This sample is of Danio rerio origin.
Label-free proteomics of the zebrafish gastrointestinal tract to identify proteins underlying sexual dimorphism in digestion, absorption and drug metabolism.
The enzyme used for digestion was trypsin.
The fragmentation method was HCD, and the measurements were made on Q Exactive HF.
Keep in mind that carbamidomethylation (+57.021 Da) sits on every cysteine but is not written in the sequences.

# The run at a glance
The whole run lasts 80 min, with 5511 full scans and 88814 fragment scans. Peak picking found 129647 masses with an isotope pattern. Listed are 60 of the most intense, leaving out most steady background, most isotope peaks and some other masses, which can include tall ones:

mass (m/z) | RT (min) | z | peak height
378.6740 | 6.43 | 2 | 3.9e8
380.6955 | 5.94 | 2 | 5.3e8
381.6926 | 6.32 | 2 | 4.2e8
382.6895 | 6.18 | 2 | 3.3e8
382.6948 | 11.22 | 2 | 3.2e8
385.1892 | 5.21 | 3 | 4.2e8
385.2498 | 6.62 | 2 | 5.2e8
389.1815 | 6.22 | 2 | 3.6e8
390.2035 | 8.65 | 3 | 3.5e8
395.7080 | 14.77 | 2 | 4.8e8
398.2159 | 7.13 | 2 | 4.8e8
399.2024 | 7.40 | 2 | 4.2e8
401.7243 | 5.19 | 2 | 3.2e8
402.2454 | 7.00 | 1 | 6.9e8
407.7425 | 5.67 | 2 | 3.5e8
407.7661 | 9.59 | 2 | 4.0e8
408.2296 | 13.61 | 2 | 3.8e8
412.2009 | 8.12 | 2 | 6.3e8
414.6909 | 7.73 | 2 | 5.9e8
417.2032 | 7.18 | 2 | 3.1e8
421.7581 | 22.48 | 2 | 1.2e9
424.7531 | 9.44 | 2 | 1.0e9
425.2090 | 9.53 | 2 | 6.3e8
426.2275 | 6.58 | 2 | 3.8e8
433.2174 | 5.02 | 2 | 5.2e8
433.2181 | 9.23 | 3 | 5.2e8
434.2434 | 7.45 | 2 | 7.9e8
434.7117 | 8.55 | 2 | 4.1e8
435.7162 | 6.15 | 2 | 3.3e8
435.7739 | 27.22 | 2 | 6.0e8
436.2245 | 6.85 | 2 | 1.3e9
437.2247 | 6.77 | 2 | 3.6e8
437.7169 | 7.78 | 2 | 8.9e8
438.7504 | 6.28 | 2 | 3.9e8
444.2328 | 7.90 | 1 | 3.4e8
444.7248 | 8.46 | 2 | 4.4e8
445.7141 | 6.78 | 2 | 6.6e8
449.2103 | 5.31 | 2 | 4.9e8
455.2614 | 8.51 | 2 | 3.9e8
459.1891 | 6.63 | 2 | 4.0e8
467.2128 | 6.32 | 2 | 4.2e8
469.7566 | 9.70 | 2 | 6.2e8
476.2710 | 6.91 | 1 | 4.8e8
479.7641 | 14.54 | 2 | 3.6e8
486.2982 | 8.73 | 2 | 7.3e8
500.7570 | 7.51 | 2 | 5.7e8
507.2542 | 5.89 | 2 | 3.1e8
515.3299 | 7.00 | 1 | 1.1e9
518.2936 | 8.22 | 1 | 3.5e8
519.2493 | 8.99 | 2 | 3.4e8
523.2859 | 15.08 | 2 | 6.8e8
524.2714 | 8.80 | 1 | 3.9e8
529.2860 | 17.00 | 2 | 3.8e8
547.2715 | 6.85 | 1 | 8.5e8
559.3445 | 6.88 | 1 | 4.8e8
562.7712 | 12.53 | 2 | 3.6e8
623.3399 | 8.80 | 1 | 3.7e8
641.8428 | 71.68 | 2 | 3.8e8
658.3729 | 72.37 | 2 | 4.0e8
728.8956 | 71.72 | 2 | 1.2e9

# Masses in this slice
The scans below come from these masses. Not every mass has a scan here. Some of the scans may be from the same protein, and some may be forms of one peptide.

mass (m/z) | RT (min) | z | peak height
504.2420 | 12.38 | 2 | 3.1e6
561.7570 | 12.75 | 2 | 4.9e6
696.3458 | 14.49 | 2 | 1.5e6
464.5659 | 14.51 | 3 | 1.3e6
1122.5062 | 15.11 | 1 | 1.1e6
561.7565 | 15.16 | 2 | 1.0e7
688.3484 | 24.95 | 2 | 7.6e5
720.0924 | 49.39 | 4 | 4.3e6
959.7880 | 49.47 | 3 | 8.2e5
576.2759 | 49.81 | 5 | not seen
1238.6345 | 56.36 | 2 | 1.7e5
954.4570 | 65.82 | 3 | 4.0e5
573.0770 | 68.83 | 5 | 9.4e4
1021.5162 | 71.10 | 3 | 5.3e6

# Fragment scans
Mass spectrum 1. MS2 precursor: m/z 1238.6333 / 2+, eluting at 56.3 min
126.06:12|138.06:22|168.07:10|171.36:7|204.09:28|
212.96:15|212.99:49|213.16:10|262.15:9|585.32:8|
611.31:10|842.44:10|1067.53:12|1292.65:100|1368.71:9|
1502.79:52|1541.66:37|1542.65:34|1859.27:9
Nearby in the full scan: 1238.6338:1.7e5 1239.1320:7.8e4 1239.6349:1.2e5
Matched peaks:
m/z 611.31: y5
m/z 1067.53: y9
m/z 1292.65: y11
m/z 1502.79: y13
m/z 213.16: b2
Putative peptide: VLVSDGTTSNPLPQSQIQYDSVK (60%)
From: Sucrase-isomaltase, intestinal (si, A0AC58HWA7), if the peptide is right

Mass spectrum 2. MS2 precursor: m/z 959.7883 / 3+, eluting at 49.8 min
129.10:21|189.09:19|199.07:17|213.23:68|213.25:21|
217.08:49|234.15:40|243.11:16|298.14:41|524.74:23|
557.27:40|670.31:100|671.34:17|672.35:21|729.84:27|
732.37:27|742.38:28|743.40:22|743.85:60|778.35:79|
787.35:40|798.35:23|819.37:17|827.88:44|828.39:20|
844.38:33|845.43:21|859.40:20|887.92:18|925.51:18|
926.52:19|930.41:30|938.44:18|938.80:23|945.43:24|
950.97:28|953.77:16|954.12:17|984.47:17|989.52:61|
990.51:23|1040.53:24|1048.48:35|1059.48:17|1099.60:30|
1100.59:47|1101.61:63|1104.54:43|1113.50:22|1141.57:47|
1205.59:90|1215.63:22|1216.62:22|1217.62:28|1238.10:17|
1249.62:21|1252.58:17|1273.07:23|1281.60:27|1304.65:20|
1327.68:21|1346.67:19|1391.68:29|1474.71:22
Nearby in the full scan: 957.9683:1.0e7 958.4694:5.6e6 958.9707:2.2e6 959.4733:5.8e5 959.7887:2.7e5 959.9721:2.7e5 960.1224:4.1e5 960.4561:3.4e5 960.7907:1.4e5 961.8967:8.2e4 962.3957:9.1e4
Matched peaks:
m/z 732.37: y6
m/z 989.52: y9
m/z 1104.54: y10
m/z 1205.59: y11
m/z 1304.65: y12
m/z 1391.68: y13
m/z 1040.53: y18^2+
m/z 1238.10: y22^2+
m/z 1281.60: y23^2+
m/z 217.08: b2
m/z 798.35: b8
m/z 1048.48: b10
m/z 524.74: b10^2+
m/z 670.31: b12^2+
m/z 743.85: b13^2+
m/z 787.35: b14^2+
m/z 129.10: y1-H2O
m/z 925.51: y9-CH4SO
m/z 1327.68: y13-CH4SO
m/z 1273.07: y23-NH3^2+
m/z 199.07: b2-H2O
m/z 298.14: b3-H2O
m/z 778.35: b14-H2O^2+
m/z 827.88: b15-H2O^2+
m/z 189.09: a2
m/z 953.77: parent-H2O^3+
m/z 954.12: parent-NH3^3+
m/z 926.52: y9-CH4SO isotope
Putative peptide: DTVSSGNHIHYQFSVTDGSLTM(ox)HVTK (90%)
From: Sucrase-isomaltase, intestinal (si, A0AC58HWA7)

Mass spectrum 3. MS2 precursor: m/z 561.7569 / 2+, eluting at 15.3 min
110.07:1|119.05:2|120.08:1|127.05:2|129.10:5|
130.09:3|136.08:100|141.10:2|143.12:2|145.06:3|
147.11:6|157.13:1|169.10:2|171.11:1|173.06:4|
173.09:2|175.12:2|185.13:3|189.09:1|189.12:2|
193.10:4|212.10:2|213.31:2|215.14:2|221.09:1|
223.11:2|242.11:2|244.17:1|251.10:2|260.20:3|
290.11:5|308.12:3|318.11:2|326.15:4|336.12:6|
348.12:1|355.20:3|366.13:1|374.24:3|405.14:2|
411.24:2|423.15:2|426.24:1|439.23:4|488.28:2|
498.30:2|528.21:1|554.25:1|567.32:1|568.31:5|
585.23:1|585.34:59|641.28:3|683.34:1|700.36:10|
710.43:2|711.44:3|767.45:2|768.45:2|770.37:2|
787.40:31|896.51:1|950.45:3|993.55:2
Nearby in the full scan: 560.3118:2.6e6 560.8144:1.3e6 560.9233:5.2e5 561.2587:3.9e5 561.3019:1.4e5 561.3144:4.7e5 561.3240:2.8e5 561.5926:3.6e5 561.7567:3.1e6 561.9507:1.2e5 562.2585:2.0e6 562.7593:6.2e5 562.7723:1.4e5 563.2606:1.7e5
Matched peaks:
m/z 147.11: y1
m/z 260.20: y2
m/z 374.24: y3
m/z 488.28: y4
m/z 585.34: y5
m/z 700.36: y6
m/z 787.40: y7
m/z 950.45: y8
m/z 173.06: b2
m/z 336.12: b3
m/z 423.15: b4
m/z 129.10: y1-H2O
m/z 130.09: y1-NH3
m/z 568.31: y5-NH3
m/z 683.34: y6-NH3
m/z 770.37: y7-NH3
m/z 318.11: b3-H2O
m/z 405.14: b4-H2O
m/z 145.06: a2
m/z 308.12: a3
m/z 193.10: int GY-CO
m/z 212.10: int PN
m/z 221.09: int GY
m/z 223.11: int YS-CO
m/z 251.10: int YS
m/z 326.15: int PNN
m/z 348.12: int YSD-H2O
m/z 366.13: int YSD
m/z 439.23: int PNNL
m/z 136.08: imm. Y
Putative peptide: N(deam)GYSDPNNLK (98%)
From: Sucrase-isomaltase, intestinal (si, A0AC58HWA7)

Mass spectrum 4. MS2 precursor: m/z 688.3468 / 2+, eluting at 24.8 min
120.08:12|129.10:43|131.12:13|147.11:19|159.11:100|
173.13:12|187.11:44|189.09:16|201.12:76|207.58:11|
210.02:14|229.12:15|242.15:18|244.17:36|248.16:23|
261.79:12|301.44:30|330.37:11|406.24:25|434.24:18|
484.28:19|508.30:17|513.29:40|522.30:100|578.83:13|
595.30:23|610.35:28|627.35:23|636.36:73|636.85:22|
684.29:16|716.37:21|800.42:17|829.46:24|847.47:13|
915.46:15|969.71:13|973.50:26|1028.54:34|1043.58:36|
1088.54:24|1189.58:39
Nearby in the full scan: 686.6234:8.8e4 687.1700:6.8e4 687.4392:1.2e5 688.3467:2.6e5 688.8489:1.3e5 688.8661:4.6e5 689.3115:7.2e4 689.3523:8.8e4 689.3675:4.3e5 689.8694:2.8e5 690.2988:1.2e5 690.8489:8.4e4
Matched peaks:
m/z 147.11: y1
m/z 248.16: y2
m/z 484.28: y4
m/z 716.37: y6
m/z 829.46: y7
m/z 973.50: y9
m/z 1088.54: y10
m/z 1189.58: y11
m/z 595.30: y11^2+
m/z 187.11: b2
m/z 129.10: y1-H2O
m/z 159.11: a2
Putative peptide: SVTDGSLTMHVTK (99%)
From: Sucrase-isomaltase, intestinal (si, A0AC58HWA7)

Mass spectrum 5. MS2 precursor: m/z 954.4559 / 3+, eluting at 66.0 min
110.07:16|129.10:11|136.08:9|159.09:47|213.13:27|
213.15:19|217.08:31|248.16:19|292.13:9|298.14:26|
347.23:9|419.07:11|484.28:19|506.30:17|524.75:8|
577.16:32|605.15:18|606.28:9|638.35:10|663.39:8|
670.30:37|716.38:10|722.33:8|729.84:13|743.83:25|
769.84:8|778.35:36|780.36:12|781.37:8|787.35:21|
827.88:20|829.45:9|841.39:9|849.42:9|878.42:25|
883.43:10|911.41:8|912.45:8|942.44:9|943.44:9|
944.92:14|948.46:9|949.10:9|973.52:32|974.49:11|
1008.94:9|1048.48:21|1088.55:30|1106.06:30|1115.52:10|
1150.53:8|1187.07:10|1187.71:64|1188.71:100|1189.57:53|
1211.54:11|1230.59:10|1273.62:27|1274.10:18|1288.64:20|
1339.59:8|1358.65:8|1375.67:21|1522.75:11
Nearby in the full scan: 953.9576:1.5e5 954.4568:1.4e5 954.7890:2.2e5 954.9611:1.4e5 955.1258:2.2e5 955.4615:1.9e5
Against scan 2, this peptide measures about 16.00 Da lighter. Shared peaks include that scan's b2, b10, b10^2+, b12^2+, b13^2+ and b14^2+. Shifted by that mass: that scan's y6 to 716.38, y9 to 973.52, y10 to 1088.55, y11 to 1189.57, y12 to 1288.64.
Matched peaks:
m/z 248.16: y2
m/z 347.23: y3
m/z 484.28: y4
m/z 716.38: y6
m/z 829.45: y7
m/z 973.52: y9
m/z 1088.55: y10
m/z 1189.57: y11
m/z 1288.64: y12
m/z 1375.67: y13
m/z 1522.75: y14
m/z 1273.62: y23^2+
m/z 217.08: b2
m/z 911.41: b9
m/z 1048.48: b10
m/z 524.75: b10^2+
m/z 1211.54: b11
m/z 606.28: b11^2+
m/z 1339.59: b12
m/z 670.30: b12^2+
m/z 743.83: b13^2+
m/z 787.35: b14^2+
m/z 944.92: b17^2+
m/z 129.10: y1-H2O
m/z 1358.65: y13-NH3
m/z 298.14: b3-H2O
m/z 778.35: b14-H2O^2+
m/z 827.88: b15-H2O^2+
m/z 878.42: b16-H2O^2+
m/z 1115.52: b21-NH3^2+
m/z 883.43: a9
m/z 948.46: parent-H2O^3+
m/z 292.13: int YQ
m/z 110.07: imm. H
m/z 136.08: imm. Y
Putative peptide: DTVSSGNHIHYQFSVTDGSLTMHVTK (99%)
From: Sucrase-isomaltase, intestinal (si, A0AC58HWA7)

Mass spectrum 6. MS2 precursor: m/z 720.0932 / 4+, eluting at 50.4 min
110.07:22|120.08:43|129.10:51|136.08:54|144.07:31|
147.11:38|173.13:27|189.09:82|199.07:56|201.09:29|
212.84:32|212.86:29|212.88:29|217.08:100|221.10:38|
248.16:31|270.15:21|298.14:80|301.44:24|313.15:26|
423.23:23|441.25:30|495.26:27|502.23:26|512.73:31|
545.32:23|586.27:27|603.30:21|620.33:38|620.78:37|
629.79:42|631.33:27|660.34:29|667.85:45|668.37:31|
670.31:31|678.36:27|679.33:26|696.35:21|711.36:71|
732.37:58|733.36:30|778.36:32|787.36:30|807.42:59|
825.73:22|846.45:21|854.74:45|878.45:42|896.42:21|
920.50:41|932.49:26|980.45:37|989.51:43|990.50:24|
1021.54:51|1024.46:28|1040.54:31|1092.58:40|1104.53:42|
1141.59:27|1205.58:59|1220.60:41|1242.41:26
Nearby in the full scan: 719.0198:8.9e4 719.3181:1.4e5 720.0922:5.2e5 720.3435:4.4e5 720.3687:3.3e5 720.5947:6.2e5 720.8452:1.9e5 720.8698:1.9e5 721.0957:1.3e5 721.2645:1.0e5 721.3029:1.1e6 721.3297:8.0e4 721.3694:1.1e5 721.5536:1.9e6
The same neutral mass as scan 2, in a different charge state. Recurring here: that scan's b2, b12^2+, b14^2+, y6, y9, y10 and y11.
Matched peaks:
m/z 147.11: y1
m/z 248.16: y2
m/z 631.33: y5
m/z 732.37: y6
m/z 423.23: y7^2+
m/z 932.49: y8
m/z 989.51: y9
m/z 495.26: y9^2+
m/z 1104.53: y10
m/z 1205.58: y11
m/z 603.30: y11^2+
m/z 696.35: y13^2+
m/z 825.73: y22^3+
m/z 854.74: y23^3+
m/z 217.08: b2
m/z 670.31: b12^2+
m/z 787.36: b14^2+
m/z 129.10: y1-H2O
m/z 1040.54: y10-CH4SO
m/z 1141.59: y11-CH4SO
m/z 199.07: b2-H2O
m/z 298.14: b3-H2O
m/z 778.36: b14-H2O^2+
m/z 189.09: a2
m/z 110.07: imm. H
m/z 120.08: imm. F
m/z 136.08: imm. Y
Putative peptide: DTVSSGNHIHYQFSVTDGSLTM(ox)HVTK (99%)
From: Sucrase-isomaltase, intestinal (si, A0AC58HWA7)

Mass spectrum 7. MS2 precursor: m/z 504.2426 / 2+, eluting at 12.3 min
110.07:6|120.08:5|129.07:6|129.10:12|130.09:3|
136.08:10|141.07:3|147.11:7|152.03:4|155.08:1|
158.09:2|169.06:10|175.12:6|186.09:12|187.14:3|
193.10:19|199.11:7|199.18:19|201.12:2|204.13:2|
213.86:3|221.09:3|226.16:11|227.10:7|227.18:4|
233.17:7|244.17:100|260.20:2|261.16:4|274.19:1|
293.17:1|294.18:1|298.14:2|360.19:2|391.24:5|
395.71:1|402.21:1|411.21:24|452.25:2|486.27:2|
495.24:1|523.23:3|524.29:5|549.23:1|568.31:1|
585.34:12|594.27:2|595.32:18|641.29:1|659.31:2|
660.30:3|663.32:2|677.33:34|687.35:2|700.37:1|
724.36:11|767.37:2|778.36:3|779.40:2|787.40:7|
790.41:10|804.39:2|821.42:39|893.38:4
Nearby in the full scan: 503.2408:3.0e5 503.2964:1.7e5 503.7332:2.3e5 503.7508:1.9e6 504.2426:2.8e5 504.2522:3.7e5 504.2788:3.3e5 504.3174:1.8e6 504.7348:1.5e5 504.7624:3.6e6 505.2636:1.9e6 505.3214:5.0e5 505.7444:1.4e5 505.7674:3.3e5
Against scan 3, this peptide measures about 115.03 Da lighter. The peaks in common include scan 3's y1, y2, y5, y6 and y7. Shifted by that mass: scan 3's b3 to 221.09 (b2 here).
Matched peaks:
m/z 147.11: y1
m/z 260.20: y2
m/z 585.34: y5
m/z 293.17: y5^2+
m/z 700.37: y6
m/z 787.40: y7
m/z 221.09: b2
m/z 129.10: y1-H2O
m/z 130.09: y1-NH3
m/z 568.31: y5-NH3
m/z 193.10: a2
m/z 495.24: parent-H2O^2+
m/z 136.08: imm. Y
Putative peptide: GYSDPNNLK (80%)
From: Sucrase-isomaltase, intestinal (si, A0AC58HWA7), if the peptide is right

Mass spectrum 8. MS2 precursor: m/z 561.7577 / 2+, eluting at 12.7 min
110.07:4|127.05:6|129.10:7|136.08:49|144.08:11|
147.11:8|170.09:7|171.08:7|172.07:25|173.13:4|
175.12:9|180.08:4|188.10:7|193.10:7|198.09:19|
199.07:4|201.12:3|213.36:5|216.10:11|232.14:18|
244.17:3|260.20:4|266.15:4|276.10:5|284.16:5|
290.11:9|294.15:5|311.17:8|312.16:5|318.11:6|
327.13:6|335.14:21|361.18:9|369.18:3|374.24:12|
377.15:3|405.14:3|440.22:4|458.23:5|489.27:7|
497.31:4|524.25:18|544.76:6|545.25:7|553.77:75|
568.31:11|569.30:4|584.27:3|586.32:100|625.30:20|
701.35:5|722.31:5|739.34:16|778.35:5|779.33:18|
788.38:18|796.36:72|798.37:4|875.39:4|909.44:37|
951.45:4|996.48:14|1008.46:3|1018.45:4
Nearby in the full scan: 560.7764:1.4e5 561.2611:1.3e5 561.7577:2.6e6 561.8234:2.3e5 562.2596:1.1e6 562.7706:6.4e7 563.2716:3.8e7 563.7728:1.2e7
Same precursor as scan 3, but 3 min earlier. A modification may sit on another residue here, which would move the fragments between the two sites. The peaks in common include scan 3's y1, y2 and y3.
Matched peaks:
m/z 147.11: y1
m/z 260.20: y2
m/z 374.24: y3
m/z 489.27: y4
m/z 586.32: y5
m/z 701.35: y6
m/z 788.38: y7
m/z 951.45: y8
m/z 1008.46: y9
m/z 172.07: b2
m/z 335.14: b3
m/z 129.10: y1-H2O
m/z 569.30: y5-NH3
m/z 318.11: b3-NH3
m/z 405.14: b4-NH3
m/z 144.08: a2
m/z 327.13: int PN(deam)N
m/z 440.22: int PN(deam)NL
m/z 136.08: imm. Y
Putative peptide: NGYSDPN(deam)NLK (90%); alternatively NGYSDPNN(deam)LK (5%)
From: Sucrase-isomaltase, intestinal (si, A0AC58HWA7)

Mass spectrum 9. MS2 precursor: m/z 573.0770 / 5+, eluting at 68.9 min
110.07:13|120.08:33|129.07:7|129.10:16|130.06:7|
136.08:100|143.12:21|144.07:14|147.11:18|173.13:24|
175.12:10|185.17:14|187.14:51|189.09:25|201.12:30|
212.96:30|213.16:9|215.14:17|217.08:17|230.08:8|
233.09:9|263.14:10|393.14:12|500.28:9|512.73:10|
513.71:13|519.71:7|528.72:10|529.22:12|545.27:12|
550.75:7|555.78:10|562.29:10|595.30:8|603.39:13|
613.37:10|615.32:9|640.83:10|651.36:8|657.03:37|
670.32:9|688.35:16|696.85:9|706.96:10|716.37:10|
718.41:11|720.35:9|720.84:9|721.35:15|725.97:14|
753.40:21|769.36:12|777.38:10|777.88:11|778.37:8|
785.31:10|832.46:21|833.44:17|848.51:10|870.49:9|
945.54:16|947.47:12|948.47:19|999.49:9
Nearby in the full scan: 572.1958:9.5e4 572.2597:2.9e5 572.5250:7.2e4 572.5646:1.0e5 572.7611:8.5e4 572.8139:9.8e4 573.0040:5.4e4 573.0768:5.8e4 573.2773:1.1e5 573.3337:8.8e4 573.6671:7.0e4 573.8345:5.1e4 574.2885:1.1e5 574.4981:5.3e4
Same neutral mass as scan 5, at another charge, but 3 min later. Recurring here: that scan's b2, b12^2+ and y6.
Matched peaks:
m/z 147.11: y1
m/z 615.32: y5
m/z 716.37: y6
m/z 595.30: y11^2+
m/z 688.35: y13^2+
m/z 217.08: b2
m/z 670.32: b12^2+
m/z 129.10: y1-H2O
m/z 529.22: b6-H2O
m/z 189.09: a2
m/z 110.07: imm. H
m/z 120.08: imm. F
m/z 136.08: imm. Y
Putative peptide: DTVSSGNHIHYQFSVTDGSLTMHVTK (90%)
From: Sucrase-isomaltase, intestinal (si, A0AC58HWA7)

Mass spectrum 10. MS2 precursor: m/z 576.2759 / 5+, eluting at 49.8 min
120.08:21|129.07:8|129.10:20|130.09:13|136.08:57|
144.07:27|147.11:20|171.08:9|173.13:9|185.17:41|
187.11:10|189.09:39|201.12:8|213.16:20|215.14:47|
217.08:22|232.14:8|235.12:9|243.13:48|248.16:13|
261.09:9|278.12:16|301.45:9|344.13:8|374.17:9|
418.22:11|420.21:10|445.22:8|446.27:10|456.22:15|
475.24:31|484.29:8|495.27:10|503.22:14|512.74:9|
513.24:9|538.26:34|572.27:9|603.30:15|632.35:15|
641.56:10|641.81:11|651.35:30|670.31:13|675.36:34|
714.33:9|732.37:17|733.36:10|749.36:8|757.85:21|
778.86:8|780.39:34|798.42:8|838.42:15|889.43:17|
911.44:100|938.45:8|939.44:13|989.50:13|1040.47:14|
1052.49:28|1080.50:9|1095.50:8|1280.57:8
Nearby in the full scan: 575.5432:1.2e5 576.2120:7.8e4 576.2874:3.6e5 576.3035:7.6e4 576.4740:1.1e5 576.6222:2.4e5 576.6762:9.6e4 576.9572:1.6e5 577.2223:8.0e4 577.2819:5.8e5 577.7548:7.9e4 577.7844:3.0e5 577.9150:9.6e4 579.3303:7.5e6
Same neutral mass as scan 2, at another charge and at about the same time. Shared peaks include that scan's b2, b12^2+, y6 and y9.
Matched peaks:
m/z 147.11: y1
m/z 248.16: y2
m/z 484.29: y4
m/z 732.37: y6
m/z 989.50: y9
m/z 495.27: y9^2+
m/z 603.30: y11^2+
m/z 217.08: b2
m/z 911.44: b9
m/z 456.22: b9^2+
m/z 670.31: b12^2+
m/z 129.10: y1-H2O
m/z 130.09: y1-NH3
m/z 189.09: a2
m/z 120.08: imm. F
m/z 136.08: imm. Y
Putative peptide: DTVSSGNHIHYQFSVTDGSLTM(ox)HVTK (90%)
From: Sucrase-isomaltase, intestinal (si, A0AC58HWA7)

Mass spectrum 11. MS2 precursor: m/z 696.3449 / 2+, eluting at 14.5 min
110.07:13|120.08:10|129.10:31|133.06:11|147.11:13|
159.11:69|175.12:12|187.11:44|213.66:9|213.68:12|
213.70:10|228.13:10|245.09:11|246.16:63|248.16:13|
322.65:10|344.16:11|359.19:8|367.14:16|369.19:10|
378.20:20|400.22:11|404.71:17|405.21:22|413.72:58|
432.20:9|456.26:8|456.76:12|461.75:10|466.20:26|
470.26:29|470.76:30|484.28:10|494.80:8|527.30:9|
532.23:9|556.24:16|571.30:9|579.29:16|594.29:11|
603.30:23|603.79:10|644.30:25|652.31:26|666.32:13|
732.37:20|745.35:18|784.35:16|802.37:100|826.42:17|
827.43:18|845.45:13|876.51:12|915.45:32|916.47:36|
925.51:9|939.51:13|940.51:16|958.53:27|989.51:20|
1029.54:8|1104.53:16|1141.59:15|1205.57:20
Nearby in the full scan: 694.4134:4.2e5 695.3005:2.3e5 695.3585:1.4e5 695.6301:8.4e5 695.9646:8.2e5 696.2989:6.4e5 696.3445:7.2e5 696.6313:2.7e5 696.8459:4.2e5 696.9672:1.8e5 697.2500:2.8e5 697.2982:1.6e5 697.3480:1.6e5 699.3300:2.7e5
Compared with scan 4, this peptide measures about 16.00 Da heavier. Recurring here: scan 4's b2, y1, y2 and y4. Moved by the same mass: scan 4's y6 to 732.37, y7 to 845.45, y9 to 989.51, y10 to 1104.53, y11 to 1205.57.
Matched peaks:
m/z 147.11: y1
m/z 248.16: y2
m/z 484.28: y4
m/z 732.37: y6
m/z 845.45: y7
m/z 989.51: y9
m/z 1104.53: y10
m/z 1205.57: y11
m/z 603.30: y11^2+
m/z 187.11: b2
m/z 129.10: y1-H2O
m/z 915.45: y8-NH3
m/z 925.51: y9-CH4SO
m/z 571.30: y11-CH4SO^2+
m/z 594.29: y11-H2O^2+
m/z 159.11: a2
m/z 359.19: int GSLT
m/z 110.07: imm. H
Putative peptide: SVTDGSLTM(ox)HVTK (99%)
From: Sucrase-isomaltase, intestinal (si, A0AC58HWA7)

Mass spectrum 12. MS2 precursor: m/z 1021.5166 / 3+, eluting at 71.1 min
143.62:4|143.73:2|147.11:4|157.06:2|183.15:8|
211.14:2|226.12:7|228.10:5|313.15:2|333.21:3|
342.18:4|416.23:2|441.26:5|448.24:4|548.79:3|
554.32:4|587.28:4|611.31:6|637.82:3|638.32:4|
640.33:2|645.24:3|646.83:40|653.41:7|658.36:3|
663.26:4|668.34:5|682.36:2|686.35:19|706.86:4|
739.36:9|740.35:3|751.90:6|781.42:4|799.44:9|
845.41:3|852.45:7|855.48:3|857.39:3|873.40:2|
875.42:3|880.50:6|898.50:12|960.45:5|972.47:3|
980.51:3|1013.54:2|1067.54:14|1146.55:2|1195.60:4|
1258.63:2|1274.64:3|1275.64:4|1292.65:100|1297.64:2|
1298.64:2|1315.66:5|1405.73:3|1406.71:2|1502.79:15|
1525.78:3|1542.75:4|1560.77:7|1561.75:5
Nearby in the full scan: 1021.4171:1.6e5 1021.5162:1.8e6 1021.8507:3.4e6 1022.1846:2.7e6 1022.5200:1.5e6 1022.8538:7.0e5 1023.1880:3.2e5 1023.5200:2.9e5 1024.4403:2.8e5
Matched peaks:
m/z 147.11: y1
m/z 333.21: y3
m/z 448.24: y4
m/z 611.31: y5
m/z 739.36: y6
m/z 852.45: y7
m/z 980.51: y8
m/z 1067.54: y9
m/z 1195.60: y10
m/z 1292.65: y11
m/z 646.83: y11^2+
m/z 1405.73: y12
m/z 1502.79: y13
m/z 751.90: y13^2+
m/z 587.28: b6
m/z 686.35: b7
m/z 799.44: b8
m/z 898.50: b9
m/z 1258.63: b13
m/z 1560.77: b16
m/z 1274.64: y11-H2O
m/z 1275.64: y11-NH3
m/z 637.82: y11-H2O^2+
m/z 638.32: y11-NH3^2+
m/z 157.06: b2-H2O
m/z 228.10: b3-H2O
m/z 668.34: b7-H2O
m/z 781.42: b8-H2O
m/z 880.50: b9-H2O
m/z 1542.75: b16-H2O
m/z 658.36: a7
m/z 183.15: int PL-CO
m/z 211.14: int PL
m/z 226.12: int PQ
m/z 313.15: int PQS
m/z 342.18: int PPF
m/z 653.41: int PPFVLV
Putative peptide: SSAPPFVLVSDGTTSNPLPQSQIQYDSVK (99%)
From: Sucrase-isomaltase, intestinal (si, A0AC58HWA7)

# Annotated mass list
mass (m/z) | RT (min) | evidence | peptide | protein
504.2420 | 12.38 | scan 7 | GYSDPNNLK (uncertain) | Sucrase-isomaltase, intestinal (A0AC58HWA7), if the peptide is right
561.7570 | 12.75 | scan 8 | NGYSDPN(deam)NLK (site uncertain) | Sucrase-isomaltase, intestinal (A0AC58HWA7)
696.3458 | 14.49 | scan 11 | SVTDGSLTM(ox)HVTK | Sucrase-isomaltase, intestinal (A0AC58HWA7)
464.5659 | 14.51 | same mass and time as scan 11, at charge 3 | SVTDGSLTM(ox)HVTK | Sucrase-isomaltase, intestinal (A0AC58HWA7)
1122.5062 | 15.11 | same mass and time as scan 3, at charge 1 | N(deam)GYSDPNNLK | Sucrase-isomaltase, intestinal (A0AC58HWA7)
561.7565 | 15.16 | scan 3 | N(deam)GYSDPNNLK | Sucrase-isomaltase, intestinal (A0AC58HWA7)
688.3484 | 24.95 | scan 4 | SVTDGSLTMHVTK | Sucrase-isomaltase, intestinal (A0AC58HWA7)
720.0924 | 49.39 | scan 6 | DTVSSGNHIHYQFSVTDGSLTM(ox)HVTK | Sucrase-isomaltase, intestinal (A0AC58HWA7)
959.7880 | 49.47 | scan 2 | DTVSSGNHIHYQFSVTDGSLTM(ox)HVTK | Sucrase-isomaltase, intestinal (A0AC58HWA7)
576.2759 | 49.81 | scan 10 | DTVSSGNHIHYQFSVTDGSLTM(ox)HVTK | Sucrase-isomaltase, intestinal (A0AC58HWA7)
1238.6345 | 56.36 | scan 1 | VLVSDGTTSNPLPQSQIQYDSVK (uncertain) | Sucrase-isomaltase, intestinal (A0AC58HWA7), if the peptide is right
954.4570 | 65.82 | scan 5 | DTVSSGNHIHYQFSVTDGSLTMHVTK | Sucrase-isomaltase, intestinal (A0AC58HWA7)
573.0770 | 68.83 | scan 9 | DTVSSGNHIHYQFSVTDGSLTMHVTK | Sucrase-isomaltase, intestinal (A0AC58HWA7)
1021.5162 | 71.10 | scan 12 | SSAPPFVLVSDGTTSNPLPQSQIQYDSVK | Sucrase-isomaltase, intestinal (A0AC58HWA7)

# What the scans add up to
- Scans 2, 3, 4, 5, 6, 8, 9, 10, 11 and 12: 4 peptides of Sucrase-isomaltase, intestinal (si, A0AC58HWA7). These scans cover residues 826-861 and 871-899 of its 1809 residues. Scans 1 and 7 may belong here too.